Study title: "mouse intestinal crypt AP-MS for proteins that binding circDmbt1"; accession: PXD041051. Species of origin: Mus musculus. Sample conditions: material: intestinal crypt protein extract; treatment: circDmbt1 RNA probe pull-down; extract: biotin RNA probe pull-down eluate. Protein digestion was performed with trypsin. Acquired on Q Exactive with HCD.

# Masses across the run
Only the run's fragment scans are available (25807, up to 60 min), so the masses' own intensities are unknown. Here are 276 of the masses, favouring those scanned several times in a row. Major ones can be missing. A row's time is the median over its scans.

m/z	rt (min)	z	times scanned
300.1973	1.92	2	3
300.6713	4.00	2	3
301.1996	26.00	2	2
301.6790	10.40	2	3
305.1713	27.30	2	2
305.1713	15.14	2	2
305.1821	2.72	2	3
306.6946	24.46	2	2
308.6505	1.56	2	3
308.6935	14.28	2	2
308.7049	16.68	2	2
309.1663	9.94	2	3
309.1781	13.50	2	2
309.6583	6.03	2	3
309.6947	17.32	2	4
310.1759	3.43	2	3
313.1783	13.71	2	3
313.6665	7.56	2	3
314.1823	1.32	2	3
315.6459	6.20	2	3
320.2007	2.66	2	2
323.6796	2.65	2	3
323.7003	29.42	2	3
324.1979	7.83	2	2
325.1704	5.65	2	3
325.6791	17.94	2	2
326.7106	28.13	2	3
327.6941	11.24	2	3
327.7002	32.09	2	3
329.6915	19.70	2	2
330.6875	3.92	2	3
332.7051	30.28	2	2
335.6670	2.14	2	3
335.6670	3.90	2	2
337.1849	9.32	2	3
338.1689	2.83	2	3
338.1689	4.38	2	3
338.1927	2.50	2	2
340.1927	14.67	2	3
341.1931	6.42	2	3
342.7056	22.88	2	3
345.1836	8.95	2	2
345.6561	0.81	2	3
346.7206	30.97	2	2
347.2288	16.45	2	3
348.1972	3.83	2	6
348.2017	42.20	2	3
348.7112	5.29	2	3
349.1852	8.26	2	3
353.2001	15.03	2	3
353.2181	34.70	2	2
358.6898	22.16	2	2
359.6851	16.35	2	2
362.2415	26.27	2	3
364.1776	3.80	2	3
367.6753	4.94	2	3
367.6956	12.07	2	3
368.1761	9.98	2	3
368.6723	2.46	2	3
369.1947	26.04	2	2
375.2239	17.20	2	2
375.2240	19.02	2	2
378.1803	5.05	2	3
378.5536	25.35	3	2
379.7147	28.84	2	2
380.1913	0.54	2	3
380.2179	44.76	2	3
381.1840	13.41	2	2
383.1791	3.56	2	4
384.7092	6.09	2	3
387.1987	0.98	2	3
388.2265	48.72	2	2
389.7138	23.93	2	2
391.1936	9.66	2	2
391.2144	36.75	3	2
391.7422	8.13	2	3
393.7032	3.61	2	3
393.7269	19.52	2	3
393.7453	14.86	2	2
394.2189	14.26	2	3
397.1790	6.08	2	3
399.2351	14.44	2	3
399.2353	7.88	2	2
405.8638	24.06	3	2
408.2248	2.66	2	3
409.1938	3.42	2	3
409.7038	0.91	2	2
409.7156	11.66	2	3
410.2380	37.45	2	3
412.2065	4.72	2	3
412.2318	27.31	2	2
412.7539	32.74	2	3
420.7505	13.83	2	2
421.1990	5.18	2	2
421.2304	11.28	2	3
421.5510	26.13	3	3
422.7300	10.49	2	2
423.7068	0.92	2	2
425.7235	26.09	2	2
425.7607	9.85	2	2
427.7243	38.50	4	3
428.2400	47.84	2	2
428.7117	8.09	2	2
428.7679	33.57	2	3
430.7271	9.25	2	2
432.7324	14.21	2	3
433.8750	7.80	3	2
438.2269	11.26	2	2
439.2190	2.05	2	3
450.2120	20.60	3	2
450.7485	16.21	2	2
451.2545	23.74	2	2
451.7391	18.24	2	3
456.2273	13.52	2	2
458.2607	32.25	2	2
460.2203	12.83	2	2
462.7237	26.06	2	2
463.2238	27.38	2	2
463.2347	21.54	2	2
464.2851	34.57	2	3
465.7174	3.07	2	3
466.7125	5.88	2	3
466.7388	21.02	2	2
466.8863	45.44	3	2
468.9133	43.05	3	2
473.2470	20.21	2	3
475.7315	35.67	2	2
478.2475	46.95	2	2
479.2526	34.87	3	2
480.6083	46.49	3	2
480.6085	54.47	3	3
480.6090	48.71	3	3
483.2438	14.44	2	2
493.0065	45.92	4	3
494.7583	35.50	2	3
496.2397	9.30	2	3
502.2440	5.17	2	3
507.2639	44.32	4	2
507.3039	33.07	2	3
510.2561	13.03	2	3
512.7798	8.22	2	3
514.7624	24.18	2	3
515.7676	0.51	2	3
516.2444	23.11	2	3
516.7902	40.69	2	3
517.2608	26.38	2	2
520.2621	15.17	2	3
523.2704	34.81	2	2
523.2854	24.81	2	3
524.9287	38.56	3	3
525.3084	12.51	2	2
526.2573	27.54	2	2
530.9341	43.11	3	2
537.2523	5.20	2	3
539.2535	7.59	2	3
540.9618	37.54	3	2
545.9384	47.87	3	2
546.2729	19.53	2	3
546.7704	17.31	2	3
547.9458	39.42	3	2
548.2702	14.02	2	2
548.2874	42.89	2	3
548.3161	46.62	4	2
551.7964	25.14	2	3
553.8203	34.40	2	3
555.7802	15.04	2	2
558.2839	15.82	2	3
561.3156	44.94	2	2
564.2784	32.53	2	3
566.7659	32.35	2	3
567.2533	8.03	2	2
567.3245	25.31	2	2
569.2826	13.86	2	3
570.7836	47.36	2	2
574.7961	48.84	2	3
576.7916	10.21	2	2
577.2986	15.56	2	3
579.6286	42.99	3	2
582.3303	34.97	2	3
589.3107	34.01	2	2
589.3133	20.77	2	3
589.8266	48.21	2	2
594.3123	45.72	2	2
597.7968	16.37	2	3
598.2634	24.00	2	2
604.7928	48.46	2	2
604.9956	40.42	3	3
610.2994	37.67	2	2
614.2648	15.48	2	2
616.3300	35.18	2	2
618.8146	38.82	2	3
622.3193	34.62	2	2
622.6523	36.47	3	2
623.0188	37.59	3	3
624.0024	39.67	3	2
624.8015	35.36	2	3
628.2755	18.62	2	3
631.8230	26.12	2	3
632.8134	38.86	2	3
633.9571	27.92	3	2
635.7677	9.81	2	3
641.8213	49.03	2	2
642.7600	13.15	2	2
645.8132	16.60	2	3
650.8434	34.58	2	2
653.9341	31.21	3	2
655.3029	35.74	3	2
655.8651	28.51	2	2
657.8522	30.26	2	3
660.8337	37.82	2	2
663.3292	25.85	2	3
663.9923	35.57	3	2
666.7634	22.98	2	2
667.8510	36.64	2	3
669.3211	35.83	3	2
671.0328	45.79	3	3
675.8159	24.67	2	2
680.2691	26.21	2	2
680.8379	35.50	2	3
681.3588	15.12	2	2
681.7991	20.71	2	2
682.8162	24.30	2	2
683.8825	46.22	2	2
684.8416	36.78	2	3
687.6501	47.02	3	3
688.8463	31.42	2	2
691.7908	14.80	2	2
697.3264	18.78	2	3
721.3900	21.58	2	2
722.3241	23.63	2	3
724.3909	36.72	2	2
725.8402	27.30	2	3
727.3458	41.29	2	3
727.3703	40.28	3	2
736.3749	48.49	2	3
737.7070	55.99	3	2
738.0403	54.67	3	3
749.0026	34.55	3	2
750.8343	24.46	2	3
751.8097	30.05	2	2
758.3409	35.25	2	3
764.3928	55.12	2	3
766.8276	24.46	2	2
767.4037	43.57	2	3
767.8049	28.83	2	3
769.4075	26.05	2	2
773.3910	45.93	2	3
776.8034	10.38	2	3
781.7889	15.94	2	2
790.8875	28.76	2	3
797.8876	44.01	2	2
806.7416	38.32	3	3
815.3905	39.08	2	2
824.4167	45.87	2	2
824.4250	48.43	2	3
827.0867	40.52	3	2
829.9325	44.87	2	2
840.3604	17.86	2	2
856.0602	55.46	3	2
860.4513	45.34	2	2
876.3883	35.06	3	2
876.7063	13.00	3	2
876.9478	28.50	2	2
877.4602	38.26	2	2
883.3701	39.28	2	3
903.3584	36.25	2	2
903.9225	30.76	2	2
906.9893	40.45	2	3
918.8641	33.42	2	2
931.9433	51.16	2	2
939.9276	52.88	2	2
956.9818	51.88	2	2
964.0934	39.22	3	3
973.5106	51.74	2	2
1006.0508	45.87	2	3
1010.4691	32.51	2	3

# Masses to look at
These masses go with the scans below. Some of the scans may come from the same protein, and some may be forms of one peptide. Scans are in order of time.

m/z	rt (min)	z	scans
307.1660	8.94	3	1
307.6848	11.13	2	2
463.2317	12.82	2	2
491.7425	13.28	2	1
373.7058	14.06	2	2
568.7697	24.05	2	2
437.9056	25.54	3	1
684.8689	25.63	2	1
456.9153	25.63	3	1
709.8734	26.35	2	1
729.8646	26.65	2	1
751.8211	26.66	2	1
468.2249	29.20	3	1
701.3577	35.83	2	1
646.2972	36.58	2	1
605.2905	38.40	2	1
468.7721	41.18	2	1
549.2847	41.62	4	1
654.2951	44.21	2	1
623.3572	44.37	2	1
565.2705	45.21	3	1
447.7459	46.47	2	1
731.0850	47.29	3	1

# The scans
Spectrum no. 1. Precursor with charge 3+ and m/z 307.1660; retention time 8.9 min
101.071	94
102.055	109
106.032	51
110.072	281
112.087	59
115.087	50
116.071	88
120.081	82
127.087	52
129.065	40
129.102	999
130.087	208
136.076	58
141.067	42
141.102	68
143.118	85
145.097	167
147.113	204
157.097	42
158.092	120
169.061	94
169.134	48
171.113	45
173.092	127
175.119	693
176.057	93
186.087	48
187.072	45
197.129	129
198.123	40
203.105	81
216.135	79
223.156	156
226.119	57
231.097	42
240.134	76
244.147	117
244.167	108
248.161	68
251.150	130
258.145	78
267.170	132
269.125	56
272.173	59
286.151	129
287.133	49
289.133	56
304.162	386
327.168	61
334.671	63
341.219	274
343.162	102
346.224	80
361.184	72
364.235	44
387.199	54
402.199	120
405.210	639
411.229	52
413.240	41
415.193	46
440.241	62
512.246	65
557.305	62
Candidates:
#1 SKEGLTER - 0.98
Protein: Lysine--tRNA ligase (Kars1, Q99MN1)
Peak labels: 175.119: y1, 304.162: y2, 405.210: y3, 216.135: b2, 173.092: b3^2, 402.199: b4, 258.145: b5^2, 158.092: y1-NH3, 286.151: y2-H2O, 287.133: y2-NH3, 387.199: y3-H2O, 557.305: y5-H2O, 198.123: b2-H2O, 327.168: b3-H2O, 102.055: E immonium, 112.087: R-NH3 immonium

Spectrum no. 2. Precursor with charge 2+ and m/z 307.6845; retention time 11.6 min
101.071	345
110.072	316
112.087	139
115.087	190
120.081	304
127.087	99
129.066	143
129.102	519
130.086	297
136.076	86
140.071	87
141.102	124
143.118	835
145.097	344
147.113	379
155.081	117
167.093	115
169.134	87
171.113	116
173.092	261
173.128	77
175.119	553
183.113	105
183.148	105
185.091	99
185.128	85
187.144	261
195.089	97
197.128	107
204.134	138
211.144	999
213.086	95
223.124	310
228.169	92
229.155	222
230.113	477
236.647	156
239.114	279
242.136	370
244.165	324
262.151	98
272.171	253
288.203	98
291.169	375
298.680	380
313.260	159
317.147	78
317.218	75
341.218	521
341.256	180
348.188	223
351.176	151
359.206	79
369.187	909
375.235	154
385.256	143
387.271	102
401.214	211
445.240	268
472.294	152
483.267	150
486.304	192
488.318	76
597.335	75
Candidates: unassigned

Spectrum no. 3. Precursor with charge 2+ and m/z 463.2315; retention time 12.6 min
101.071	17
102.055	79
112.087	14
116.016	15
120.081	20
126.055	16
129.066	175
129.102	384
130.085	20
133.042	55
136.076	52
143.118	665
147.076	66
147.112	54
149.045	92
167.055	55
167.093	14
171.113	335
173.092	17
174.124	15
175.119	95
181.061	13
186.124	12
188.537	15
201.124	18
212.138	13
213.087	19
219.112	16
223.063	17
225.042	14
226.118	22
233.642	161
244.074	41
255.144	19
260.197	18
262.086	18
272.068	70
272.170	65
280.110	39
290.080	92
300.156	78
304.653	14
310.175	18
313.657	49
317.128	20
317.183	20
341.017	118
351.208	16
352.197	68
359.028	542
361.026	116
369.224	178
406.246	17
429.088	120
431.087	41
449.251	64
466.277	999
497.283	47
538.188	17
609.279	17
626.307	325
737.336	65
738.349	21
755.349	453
Candidates:
#1 AVEC(cam)PPPR - 0.99
Protein: Lysine--tRNA ligase (Kars1, Q99MN1)
Peak labels: 175.119: y1, 272.170: y2, 369.224: y3, 466.277: y4, 233.642: y4^2, 626.307: y5, 313.657: y5^2, 755.349: y6, 171.113: b2, 300.156: b3, 255.144: y2-NH3, 352.197: y3-NH3, 449.251: y4-NH3, 609.279: y5-NH3, 737.336: y6-H2O, 143.118: a2, 262.086: internal EC(cam)-CO, 272.068: internal EC(cam)-H2O, 290.080: internal EC(cam), 102.055: E immonium, 112.087: R-NH3 immonium, 133.042: C(cam) immonium

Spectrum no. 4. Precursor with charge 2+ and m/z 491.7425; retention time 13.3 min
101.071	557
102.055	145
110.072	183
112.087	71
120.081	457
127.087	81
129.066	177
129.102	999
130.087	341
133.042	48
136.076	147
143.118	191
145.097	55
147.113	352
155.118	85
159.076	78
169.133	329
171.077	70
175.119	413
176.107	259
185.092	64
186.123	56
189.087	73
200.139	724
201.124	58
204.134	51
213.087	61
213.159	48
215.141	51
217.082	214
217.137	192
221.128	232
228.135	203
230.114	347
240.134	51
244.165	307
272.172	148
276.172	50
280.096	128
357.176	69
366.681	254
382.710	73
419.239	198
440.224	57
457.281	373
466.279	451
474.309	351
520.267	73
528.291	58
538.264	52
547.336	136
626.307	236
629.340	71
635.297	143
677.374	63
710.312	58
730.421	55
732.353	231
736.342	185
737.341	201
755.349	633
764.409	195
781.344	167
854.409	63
Against scan 3, this peptide measures about 57.02 Da heavier. The peaks in common include that scan's y1, y2, y4, y5 and y6. Shifted by that mass: that scan's b2 to 228.135, b3 to 357.176.
Candidates:
#1 (cam)-AVEC(cam)PPPR - 0.85
Protein: Lysine--tRNA ligase (Kars1, Q99MN1)
Peak labels: 175.119: y1, 272.172: y2, 466.279: y4, 626.307: y5, 755.349: y6, 129.066: b1, 228.135: b2, 357.176: b3, 737.341: y6-H2O, 101.071: a1, 200.139: a2, 102.055: E immonium, 112.087: R-NH3 immonium, 133.042: C(cam) immonium

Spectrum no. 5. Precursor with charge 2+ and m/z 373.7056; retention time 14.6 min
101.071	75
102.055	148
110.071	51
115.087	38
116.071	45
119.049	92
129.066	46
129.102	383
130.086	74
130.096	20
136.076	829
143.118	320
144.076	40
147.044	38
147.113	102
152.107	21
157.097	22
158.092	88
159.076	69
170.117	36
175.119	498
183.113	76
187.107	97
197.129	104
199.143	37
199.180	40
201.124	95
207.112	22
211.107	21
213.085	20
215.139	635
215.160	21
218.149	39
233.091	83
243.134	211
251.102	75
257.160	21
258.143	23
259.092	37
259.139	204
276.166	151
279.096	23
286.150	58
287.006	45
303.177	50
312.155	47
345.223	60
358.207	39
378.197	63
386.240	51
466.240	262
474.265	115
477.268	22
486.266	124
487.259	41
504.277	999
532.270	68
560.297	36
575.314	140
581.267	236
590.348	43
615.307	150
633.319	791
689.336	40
Candidates:
#1 LEDGKGK - 0.50
#2 LTPGSSGK - 0.10
More than one sequence is compatible with the scan.
Peak labels under the best match: 147.113: y1, 504.277: y5, 633.319: y6, 243.134: b2, 129.102: y1-H2O, 130.086: y1-NH3, 187.107: y2-NH3, 486.266: y5-H2O, 487.259: y5-NH3, 615.307: y6-H2O, 215.139: a2, 102.055: E immonium

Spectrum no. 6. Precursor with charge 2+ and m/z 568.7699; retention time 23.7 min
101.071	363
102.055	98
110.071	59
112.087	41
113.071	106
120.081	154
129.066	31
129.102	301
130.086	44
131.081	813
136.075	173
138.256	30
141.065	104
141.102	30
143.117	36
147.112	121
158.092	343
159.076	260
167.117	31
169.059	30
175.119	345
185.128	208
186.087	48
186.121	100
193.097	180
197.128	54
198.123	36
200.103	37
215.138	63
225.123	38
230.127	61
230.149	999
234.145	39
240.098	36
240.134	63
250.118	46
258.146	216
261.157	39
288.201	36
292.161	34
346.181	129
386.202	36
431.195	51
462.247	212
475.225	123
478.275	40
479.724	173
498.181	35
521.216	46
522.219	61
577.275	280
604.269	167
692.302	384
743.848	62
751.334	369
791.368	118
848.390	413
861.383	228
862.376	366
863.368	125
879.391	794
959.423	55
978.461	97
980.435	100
Candidates:
#1 (cam)-TVQFEENGR - 0.85
Protein: T-complex protein 1 subunit gamma (Cct3, P80318)
Peak labels: 175.119: y1, 346.181: y3, 475.225: y4, 604.269: y5, 751.334: y6, 879.391: y7, 978.461: y8, 159.076: b1, 258.146: b2, 386.202: b3, 158.092: y1-NH3, 861.383: y7-H2O, 862.376: y7-NH3, 431.195: y7-H2O^2, 240.134: b2-H2O, 131.081: a1, 230.149: a2, 101.071: Q immonium, 102.055: E immonium, 112.087: R-NH3 immonium, 120.081: F immonium

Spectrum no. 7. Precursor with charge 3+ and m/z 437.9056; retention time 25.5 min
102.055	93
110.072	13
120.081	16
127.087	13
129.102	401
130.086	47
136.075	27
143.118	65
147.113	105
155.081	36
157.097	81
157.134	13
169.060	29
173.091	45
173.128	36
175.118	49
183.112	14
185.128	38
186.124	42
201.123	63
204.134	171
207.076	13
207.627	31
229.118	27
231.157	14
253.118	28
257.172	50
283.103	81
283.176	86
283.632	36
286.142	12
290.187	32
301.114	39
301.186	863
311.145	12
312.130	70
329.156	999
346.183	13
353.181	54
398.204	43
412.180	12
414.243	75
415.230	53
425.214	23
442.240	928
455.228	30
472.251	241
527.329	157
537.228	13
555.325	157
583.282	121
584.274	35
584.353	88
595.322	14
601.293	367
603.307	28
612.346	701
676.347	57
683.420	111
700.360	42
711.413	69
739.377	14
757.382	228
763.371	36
Candidates:
#1 RGDIIGVEGNPGK - 0.99
Protein: Lysine--tRNA ligase (Kars1, Q99MN1)
Peak labels: 147.113: y1, 204.134: y2, 301.186: y3, 415.230: y4, 472.251: y5, 601.293: y6, 700.360: y7, 757.382: y8, 329.156: b3, 442.240: b4, 555.325: b5, 612.346: b6, 711.413: b7, 129.102: y1-H2O, 130.086: y1-NH3, 186.124: y2-H2O, 283.176: y3-H2O, 398.204: y4-NH3, 455.228: y5-NH3, 583.282: y6-H2O, 739.377: y8-H2O, 311.145: b3-H2O, 312.130: b3-NH3, 425.214: b4-NH3, 595.322: b6-NH3, 414.243: a4, 527.329: a5, 584.353: a6, 683.420: a7, 127.087: internal PG-CO, 155.081: internal PG, 157.097: internal GV, 201.123: internal DI-CO, 229.118: internal DI, 283.103: internal EGN-H2O, 301.114: internal EGN, 102.055: E immonium

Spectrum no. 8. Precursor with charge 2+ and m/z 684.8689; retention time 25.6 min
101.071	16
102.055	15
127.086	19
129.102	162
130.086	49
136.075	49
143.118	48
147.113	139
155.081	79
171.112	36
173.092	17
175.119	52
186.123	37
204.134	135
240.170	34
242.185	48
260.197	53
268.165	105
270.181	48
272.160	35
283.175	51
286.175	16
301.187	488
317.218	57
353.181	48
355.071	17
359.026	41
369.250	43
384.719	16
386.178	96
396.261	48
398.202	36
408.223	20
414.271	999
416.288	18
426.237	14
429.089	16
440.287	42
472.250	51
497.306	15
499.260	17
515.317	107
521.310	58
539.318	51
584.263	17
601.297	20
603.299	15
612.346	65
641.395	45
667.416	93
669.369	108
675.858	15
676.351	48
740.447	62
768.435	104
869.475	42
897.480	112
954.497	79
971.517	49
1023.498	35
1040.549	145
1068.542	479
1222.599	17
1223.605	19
Candidates:
#1 (cam)-RGDIIGVEGNPGK - 0.20
#2 RGD(cam)IIGVEGNPGK - 0.05
The site of the modification is ambiguous.
Protein: Lysine--tRNA ligase (Kars1, Q99MN1), if the peptide is right
Peak labels under the best match: 147.113: y1, 204.134: y2, 301.187: y3, 472.250: y5, 601.297: y6, 386.178: b3, 499.260: b4, 612.346: b5, 669.369: b6, 768.435: b7, 384.719: b7^2, 897.480: b8, 954.497: b9, 1068.542: b10, 1222.599: b12, 129.102: y1-H2O, 130.086: y1-NH3, 186.123: y2-H2O, 283.175: y3-H2O, 398.202: y4-NH3, 584.263: y6-NH3, 603.299: b12-NH3^2, 1040.549: a10, 675.858: precursor-H2O^2, 676.351: precursor-NH3^2, 127.086: internal PG-CO, 143.118: internal IG-CO, 155.081: internal PG, 171.112: internal IG, 270.181: internal IGV, 102.055: E immonium, 1223.605: b12 M+1

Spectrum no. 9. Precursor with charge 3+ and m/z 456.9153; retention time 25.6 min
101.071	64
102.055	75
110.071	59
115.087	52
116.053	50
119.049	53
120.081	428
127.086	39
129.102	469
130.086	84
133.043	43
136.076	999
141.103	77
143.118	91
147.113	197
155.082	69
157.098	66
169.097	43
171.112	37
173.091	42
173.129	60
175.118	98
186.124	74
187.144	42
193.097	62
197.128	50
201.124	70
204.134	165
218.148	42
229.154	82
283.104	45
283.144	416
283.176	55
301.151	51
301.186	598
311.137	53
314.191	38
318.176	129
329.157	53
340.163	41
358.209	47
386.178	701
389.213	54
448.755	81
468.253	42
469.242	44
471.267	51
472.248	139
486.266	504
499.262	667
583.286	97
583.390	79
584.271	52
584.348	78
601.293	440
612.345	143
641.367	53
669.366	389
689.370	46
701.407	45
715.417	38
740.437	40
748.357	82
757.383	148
Candidates:
#1 (cam)-RGDIIGVEGNPGK - 0.35
Protein: Lysine--tRNA ligase (Kars1, Q99MN1), if the peptide is right
Peak labels: 147.113: y1, 204.134: y2, 301.186: y3, 472.248: y5, 601.293: y6, 301.151: y6^2, 757.383: y8, 386.178: b3, 499.262: b4, 612.345: b5, 669.366: b6, 129.102: y1-H2O, 130.086: y1-NH3, 186.124: y2-H2O, 283.176: y3-H2O, 583.286: y6-H2O, 584.271: y6-NH3, 469.242: b9-NH3^2, 471.267: a4, 584.348: a5, 127.086: internal PG-CO, 143.118: internal IG-CO, 155.082: internal PG, 157.098: internal GV, 171.112: internal IG, 102.055: E immonium

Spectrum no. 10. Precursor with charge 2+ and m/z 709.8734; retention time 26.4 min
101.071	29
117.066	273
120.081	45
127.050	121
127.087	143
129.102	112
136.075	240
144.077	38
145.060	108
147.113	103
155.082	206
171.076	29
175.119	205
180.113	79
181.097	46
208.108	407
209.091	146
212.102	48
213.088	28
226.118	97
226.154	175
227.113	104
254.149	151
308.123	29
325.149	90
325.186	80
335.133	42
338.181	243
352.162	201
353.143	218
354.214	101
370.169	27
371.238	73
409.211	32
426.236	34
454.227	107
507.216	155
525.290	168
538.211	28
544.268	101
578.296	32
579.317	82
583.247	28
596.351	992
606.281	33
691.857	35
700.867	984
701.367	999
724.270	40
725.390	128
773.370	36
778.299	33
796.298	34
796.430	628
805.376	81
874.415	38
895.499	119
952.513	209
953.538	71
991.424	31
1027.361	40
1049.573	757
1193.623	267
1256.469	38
Candidates:
#1 QPGSPGVAEPGAPVR - 0.99
Protein: Solute carrier family 35 (UDP-N-acetylglucosamine (UDP-GlcNAc) transporter), member 3 (Slc35a3, E9Q3V2)
Peak labels: 175.119: y1, 371.238: y3, 596.351: y6, 725.390: y7, 796.430: y8, 895.499: y9, 952.513: y10, 1049.573: y11, 525.290: y11^2, 1193.623: y13, 226.118: b2, 370.169: b4, 354.214: y3-NH3, 208.108: b2-H2O, 209.091: b2-NH3, 352.162: b4-H2O, 353.143: b4-NH3, 507.216: b6-NH3, 606.281: b7-NH3, 805.376: b9-H2O, 101.071: a1, 700.867: precursor-H2O^2, 117.066: internal GS-CO, 127.050: internal GS-H2O, 127.087: internal PG-CO, 145.060: internal GS, 155.082: internal PG, 254.149: internal PGV, 325.186: internal PGVA, 454.227: internal PGVAE, 701.367: precursor-H2O^2 M+1

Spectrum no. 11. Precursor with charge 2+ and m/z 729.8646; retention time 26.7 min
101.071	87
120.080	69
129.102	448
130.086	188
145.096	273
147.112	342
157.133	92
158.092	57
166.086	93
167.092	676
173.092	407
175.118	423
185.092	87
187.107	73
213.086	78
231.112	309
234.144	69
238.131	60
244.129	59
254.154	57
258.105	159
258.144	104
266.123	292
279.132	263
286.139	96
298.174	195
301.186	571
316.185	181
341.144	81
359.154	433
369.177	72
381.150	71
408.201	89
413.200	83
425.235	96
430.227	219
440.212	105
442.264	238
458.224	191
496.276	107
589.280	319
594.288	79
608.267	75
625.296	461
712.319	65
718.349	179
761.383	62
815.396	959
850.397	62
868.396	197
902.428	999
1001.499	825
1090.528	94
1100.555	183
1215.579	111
Candidates:
#1 TAADVVSPGANSVDR - 0.99
Protein: OTU domain-containing protein 4 (Otud4, B2RRE7)
Peak labels: 175.118: y1, 718.349: y7, 815.396: y8, 408.201: y8^2, 902.428: y9, 1001.499: y10, 1100.555: y11, 1215.579: y12, 173.092: b2, 244.129: b3, 359.154: b4, 458.224: b5, 158.092: y1-NH3, 341.144: b4-H2O, 440.212: b5-H2O, 145.096: a2, 430.227: a5, 185.092: internal SP, 187.107: internal VS, 258.105: internal AAD, 286.139: internal ADV

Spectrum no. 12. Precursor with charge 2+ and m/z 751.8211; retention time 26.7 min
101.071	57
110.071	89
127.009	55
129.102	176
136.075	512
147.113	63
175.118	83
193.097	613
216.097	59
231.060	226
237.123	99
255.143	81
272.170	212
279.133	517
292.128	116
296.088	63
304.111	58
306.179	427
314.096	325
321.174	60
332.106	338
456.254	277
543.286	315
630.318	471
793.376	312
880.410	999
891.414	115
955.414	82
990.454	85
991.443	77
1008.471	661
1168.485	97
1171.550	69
Candidates:
#1 DDTYQSYSSPSPR - 0.99
Protein: Scavenger receptor cysteine-rich domain-containing protein DMBT1 (Dmbt1, Q60997)
Peak labels: 175.118: y1, 272.170: y2, 456.254: y4, 543.286: y5, 630.318: y6, 793.376: y7, 880.410: y8, 1008.471: y9, 231.060: b2, 332.106: b3, 255.143: y2-NH3, 990.454: y9-H2O, 991.443: y9-NH3, 314.096: b3-H2O, 304.111: a3, 216.097: internal QS, 292.128: internal YQ, 101.071: Q immonium, 136.075: Y immonium

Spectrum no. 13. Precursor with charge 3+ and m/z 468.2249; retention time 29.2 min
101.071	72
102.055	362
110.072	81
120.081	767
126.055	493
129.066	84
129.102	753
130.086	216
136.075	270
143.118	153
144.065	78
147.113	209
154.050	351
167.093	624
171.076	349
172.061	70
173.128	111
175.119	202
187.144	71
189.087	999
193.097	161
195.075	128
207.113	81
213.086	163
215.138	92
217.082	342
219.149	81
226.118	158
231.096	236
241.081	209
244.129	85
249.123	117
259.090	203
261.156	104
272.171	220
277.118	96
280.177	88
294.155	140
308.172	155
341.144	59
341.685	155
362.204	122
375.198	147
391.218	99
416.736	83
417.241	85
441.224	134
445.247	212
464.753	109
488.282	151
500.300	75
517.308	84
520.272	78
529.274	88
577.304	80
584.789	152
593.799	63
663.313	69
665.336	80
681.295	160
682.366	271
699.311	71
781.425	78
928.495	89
Candidates:
#1 SEEEFVH(cam)INNK - 0.90
Protein: Lysine--tRNA ligase (Kars1, Q99MN1)
Peak labels: 147.113: y1, 261.156: y2, 375.198: y3, 488.282: y4, 682.366: y5, 341.685: y5^2, 781.425: y6, 391.218: y6^2, 928.495: y7, 464.753: y7^2, 529.274: y8^2, 593.799: y9^2, 217.082: b2, 129.102: y1-H2O, 130.086: y1-NH3, 244.129: y2-NH3, 665.336: y5-NH3, 520.272: y8-H2O^2, 584.789: y9-H2O^2, 189.087: a2, 441.224: internal FVH(cam), 102.055: E immonium, 110.072: H immonium, 120.081: F immonium

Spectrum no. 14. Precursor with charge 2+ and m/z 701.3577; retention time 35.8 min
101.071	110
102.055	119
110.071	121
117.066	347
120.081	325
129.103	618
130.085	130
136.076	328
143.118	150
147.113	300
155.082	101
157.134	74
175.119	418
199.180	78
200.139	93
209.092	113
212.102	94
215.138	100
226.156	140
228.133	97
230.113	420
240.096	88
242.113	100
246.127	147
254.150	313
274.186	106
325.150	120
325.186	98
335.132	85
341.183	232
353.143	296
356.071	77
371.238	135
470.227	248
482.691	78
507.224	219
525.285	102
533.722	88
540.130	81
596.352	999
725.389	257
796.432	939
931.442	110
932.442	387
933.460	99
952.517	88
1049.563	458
Relative to scan 10, the neutral mass is about 17.03 Da lighter. Recurring here: scan 10's y1, y3, y6, y7, y8, y10, y11 and y11^2. Moved by the same mass: that scan's b2 to 209.092, b4 to 353.143.
Candidates:
#1 (pyro)-QPGSPGVAEPGAPVR - 0.99
Protein: Solute carrier family 35 (UDP-N-acetylglucosamine (UDP-GlcNAc) transporter), member 3 (Slc35a3, E9Q3V2)
Peak labels: 175.119: y1, 274.186: y2, 371.238: y3, 596.352: y6, 725.389: y7, 796.432: y8, 952.517: y10, 1049.563: y11, 525.285: y11^2, 209.092: b2, 353.143: b4, 507.224: b6, 335.132: b4-H2O, 325.150: a4, 155.082: internal PG, 228.133: internal GVA, 242.113: internal PGS, 254.150: internal PGV, 325.186: internal PGVA, 341.183: internal SPGV, 101.071: Q immonium, 102.055: E immonium

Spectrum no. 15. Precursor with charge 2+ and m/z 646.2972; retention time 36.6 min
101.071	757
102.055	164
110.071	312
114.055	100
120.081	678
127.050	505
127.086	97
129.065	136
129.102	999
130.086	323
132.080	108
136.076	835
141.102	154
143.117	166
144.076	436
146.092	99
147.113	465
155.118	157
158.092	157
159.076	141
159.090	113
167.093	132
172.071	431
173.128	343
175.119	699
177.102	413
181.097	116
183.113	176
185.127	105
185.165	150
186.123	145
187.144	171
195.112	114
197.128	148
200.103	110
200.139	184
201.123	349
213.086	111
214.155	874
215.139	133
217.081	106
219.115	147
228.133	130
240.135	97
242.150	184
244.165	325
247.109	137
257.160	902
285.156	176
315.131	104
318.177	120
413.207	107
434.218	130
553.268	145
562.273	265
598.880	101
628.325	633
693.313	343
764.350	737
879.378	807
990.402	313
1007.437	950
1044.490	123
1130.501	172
Candidates:
#1 (cam)-NLQDAMQVC(cam)R - 0.90
Protein: T-complex protein 1 subunit gamma (Cct3, P80318)
Peak labels: 175.119: y1, 434.218: y3, 562.273: y4, 693.313: y5, 764.350: y6, 879.378: y7, 1007.437: y8, 172.071: b1, 285.156: b2, 413.207: b3, 158.092: y1-NH3, 990.402: y8-NH3, 144.076: a1, 257.160: a2, 315.131: internal QDA, 101.071: Q immonium

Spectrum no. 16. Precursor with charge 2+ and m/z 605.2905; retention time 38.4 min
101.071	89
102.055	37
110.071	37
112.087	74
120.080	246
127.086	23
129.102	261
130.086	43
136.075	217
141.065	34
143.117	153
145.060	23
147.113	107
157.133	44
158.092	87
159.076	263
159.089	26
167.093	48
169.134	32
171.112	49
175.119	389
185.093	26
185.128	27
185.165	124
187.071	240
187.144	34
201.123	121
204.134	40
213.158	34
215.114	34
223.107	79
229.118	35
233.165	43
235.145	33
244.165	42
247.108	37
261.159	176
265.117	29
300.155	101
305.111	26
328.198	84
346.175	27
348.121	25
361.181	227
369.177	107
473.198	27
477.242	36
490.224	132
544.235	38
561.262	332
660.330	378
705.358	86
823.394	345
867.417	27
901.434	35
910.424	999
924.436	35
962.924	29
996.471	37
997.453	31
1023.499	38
Candidates:
#1 DAISYVAEGER - 0.99
Protein: Sodium/hydrogen exchanger 3 (Slc9a3, G3X939)
Peak labels: 175.119: y1, 361.181: y3, 490.224: y4, 561.262: y5, 660.330: y6, 823.394: y7, 910.424: y8, 1023.499: y9, 187.071: b2, 300.155: b3, 158.092: y1-NH3, 473.198: y4-NH3, 544.235: y5-NH3, 369.177: b4-H2O, 159.076: a2, 143.117: internal VA-CO, 157.133: internal AI-CO, 171.112: internal VA, 185.128: internal AI, 201.123: internal IS, 102.055: E immonium, 112.087: R-NH3 immonium, 136.075: Y immonium

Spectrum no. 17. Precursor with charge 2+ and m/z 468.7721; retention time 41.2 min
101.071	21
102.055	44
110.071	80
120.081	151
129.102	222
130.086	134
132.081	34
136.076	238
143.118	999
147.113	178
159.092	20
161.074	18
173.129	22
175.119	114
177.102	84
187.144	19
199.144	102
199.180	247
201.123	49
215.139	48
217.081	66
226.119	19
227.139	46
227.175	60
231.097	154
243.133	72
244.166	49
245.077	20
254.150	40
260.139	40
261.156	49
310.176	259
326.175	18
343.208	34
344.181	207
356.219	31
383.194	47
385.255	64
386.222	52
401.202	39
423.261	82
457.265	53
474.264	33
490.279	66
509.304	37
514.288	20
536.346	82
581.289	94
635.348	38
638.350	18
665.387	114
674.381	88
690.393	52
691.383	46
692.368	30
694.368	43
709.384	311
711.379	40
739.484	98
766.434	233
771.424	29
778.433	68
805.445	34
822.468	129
Candidates:
#1 SAIEIYLK - 0.95
Protein: N-alpha-acetyltransferase 16, NatA auxiliary subunit (Naa16, Q9DBB4)
Peak labels: 147.113: y1, 423.261: y3, 536.346: y4, 665.387: y5, 401.202: b4, 514.288: b5, 129.102: y1-H2O, 130.086: y1-NH3, 254.150: b3-H2O, 383.194: b4-H2O, 244.166: a3, 102.055: E immonium, 136.076: Y immonium

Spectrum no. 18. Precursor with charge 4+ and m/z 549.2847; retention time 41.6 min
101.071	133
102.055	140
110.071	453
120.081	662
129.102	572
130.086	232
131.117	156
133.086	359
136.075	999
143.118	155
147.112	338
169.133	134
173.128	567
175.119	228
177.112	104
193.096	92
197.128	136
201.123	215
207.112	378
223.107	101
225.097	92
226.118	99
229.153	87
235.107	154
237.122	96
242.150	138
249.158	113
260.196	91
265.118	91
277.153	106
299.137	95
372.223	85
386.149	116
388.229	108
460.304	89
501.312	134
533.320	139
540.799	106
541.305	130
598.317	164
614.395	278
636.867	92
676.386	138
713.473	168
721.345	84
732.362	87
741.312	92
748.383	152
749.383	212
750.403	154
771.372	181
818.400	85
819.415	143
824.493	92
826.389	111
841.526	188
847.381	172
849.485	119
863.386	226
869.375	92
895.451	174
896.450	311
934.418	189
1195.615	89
Candidates:
#1 IQEYSHLQPGDHLTDVTLK - 0.90
Protein: Lysine--tRNA ligase (Kars1, Q99MN1)
Peak labels: 147.112: y1, 260.196: y2, 676.386: y6, 1195.615: y11, 598.317: y11^2, 242.150: b2, 129.102: y1-H2O, 130.086: y1-NH3, 741.312: b6-NH3, 101.071: Q immonium, 102.055: E immonium, 110.071: H immonium, 136.075: Y immonium

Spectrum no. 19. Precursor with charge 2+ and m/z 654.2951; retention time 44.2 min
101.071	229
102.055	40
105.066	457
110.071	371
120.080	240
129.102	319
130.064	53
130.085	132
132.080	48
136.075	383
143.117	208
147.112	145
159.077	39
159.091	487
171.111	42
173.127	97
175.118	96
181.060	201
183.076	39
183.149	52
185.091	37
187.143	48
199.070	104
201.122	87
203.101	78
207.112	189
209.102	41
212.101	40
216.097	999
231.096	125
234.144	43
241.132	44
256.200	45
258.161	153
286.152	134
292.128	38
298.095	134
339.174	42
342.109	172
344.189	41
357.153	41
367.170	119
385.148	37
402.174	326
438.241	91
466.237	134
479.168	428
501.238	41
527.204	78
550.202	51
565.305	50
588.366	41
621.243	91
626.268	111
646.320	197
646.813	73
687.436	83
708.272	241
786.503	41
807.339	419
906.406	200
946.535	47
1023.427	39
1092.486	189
Candidates: not identified

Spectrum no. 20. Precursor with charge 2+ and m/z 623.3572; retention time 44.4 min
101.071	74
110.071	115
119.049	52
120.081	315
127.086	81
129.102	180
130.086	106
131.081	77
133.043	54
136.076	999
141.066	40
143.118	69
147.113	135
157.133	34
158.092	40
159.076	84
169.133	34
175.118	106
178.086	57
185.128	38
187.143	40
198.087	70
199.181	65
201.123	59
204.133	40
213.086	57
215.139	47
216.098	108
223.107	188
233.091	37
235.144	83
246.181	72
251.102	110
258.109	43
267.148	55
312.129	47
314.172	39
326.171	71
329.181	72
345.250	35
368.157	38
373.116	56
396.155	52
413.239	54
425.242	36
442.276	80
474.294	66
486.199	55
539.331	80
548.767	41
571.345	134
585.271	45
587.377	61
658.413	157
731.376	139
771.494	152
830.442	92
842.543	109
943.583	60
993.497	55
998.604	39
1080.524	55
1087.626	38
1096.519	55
Candidates:
#1 ASGSTALAIEVVK - 0.99
Protein: Small ribosomal subunit protein mS39 (Ptcd3, Q14C51)
Peak labels: 147.113: y1, 246.181: y2, 345.250: y3, 474.294: y4, 587.377: y5, 658.413: y6, 771.494: y7, 842.543: y8, 943.583: y9, 1087.626: y11, 159.076: b2, 216.098: b3, 129.102: y1-H2O, 130.086: y1-NH3, 141.066: b2-H2O, 198.087: b3-H2O, 131.081: a2, 314.172: internal AIE, 413.239: internal AIEV

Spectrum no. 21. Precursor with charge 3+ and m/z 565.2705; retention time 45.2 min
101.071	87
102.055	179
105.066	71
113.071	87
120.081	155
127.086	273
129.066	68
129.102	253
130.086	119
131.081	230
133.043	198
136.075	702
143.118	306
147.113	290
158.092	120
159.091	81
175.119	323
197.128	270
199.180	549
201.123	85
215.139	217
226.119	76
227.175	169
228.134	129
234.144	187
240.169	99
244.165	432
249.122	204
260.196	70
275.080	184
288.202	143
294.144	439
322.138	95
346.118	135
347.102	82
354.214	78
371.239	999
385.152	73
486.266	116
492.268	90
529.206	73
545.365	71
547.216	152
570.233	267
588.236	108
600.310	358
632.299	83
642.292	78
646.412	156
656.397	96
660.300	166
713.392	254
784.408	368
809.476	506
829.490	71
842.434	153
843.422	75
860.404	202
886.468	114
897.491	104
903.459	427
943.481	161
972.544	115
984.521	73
Candidates:
#1 EIC(cam)NAYTELNDPVR - 0.90
Protein: Lysine--tRNA ligase (Kars1, Q99MN1)
Peak labels: 175.119: y1, 371.239: y3, 486.266: y4, 600.310: y5, 713.392: y6, 842.434: y7, 943.481: y8, 158.092: y1-NH3, 354.214: y3-NH3, 385.152: b3-H2O, 570.233: b5-H2O, 102.055: a1, 215.139: a2, 346.118: internal C(cam)NA, 133.043: C(cam) immonium, 136.075: Y immonium

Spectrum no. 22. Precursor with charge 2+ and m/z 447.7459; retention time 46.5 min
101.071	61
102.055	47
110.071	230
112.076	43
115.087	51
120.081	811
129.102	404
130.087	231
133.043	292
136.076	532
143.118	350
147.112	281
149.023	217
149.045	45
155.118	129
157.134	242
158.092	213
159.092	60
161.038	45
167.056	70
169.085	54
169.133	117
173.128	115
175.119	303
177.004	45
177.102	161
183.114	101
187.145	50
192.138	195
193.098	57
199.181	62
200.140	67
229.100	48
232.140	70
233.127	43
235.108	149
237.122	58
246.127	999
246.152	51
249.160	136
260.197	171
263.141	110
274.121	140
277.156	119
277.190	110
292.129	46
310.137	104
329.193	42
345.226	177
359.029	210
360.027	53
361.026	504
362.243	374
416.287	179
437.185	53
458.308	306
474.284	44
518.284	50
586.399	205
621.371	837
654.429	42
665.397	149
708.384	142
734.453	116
Candidates:
#1 C(cam)LYLIGR - 0.99
Protein: Unconventional myosin-Ie (Myo1e, E9Q634)
Peak labels: 175.119: y1, 232.140: y2, 345.226: y3, 458.308: y4, 621.371: y5, 734.453: y6, 274.121: b2, 437.185: b3, 158.092: y1-NH3, 133.043: a1, 246.127: a2, 136.076: Y immonium

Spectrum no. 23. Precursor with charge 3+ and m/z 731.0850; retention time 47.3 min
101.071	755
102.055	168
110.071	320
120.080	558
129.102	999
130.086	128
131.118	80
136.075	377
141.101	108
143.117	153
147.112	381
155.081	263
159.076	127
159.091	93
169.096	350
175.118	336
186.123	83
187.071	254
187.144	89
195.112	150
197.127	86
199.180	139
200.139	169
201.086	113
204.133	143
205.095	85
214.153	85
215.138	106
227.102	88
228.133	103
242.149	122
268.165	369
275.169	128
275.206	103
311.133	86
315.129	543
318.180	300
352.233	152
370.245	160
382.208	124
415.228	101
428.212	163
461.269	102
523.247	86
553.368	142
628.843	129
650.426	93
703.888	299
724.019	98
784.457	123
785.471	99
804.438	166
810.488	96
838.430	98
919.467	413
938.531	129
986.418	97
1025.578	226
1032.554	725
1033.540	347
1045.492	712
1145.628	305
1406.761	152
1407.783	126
Candidates: unassigned
Part of the spectrum fits: DAQLLDTLEGEKK (2+), giving 147.112: y1, 187.071: b2, 275.206: y2, 315.129: b3, 428.212: b4, 461.269: y4, 919.467: y8, 1032.554: y9

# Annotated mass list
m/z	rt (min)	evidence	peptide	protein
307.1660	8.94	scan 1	SKEGLTER	Kars1
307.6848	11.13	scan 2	not assigned	-
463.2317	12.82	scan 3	AVEC(cam)PPPR	Kars1
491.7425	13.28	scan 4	(cam)-AVEC(cam)PPPR	Kars1
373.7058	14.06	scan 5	LEDGKGK (uncertain)	-
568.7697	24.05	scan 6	(cam)-TVQFEENGR	Cct3
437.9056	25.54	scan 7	RGDIIGVEGNPGK	Kars1
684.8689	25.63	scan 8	(cam)-RGDIIGVEGNPGK (only a guess)	Kars1, if the peptide is right
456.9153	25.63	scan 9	(cam)-RGDIIGVEGNPGK (only a guess)	Kars1, if the peptide is right
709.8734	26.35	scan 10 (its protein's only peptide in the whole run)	QPGSPGVAEPGAPVR	Slc35a3 (rests on one peptide)
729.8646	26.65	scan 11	TAADVVSPGANSVDR	Otud4
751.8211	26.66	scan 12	DDTYQSYSSPSPR	Dmbt1
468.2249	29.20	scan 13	SEEEFVH(cam)INNK	Kars1
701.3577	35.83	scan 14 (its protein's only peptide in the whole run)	(pyro)-QPGSPGVAEPGAPVR	Slc35a3 (rests on one peptide)
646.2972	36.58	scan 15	(cam)-NLQDAMQVC(cam)R	Cct3
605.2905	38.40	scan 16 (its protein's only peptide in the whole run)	DAISYVAEGER	Slc9a3 (rests on one peptide)
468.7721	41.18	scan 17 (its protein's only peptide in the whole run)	SAIEIYLK	Naa16 (rests on one peptide)
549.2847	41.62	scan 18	IQEYSHLQPGDHLTDVTLK	Kars1
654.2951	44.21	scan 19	not assigned	-
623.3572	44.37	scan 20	ASGSTALAIEVVK	Ptcd3
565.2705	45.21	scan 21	EIC(cam)NAYTELNDPVR	Kars1
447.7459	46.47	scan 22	C(cam)LYLIGR	Myo1e
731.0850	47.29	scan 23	not assigned	-

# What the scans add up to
- Scans 1, 3, 4, 7, 13, 18 and 21: 6 peptides of Lysine--tRNA ligase (Kars1, Q99MN1). These scans cover residues 107-125, 163-173, 176-188, 429-436, 476-483 and 492-505 of its 595 residues. Scans 8 and 9 may belong here too.
- Scans 6 and 15: 2 peptides of T-complex protein 1 subunit gamma (Cct3, P80318). These scans cover residues 182-190 and 390-399 of its 545 residues.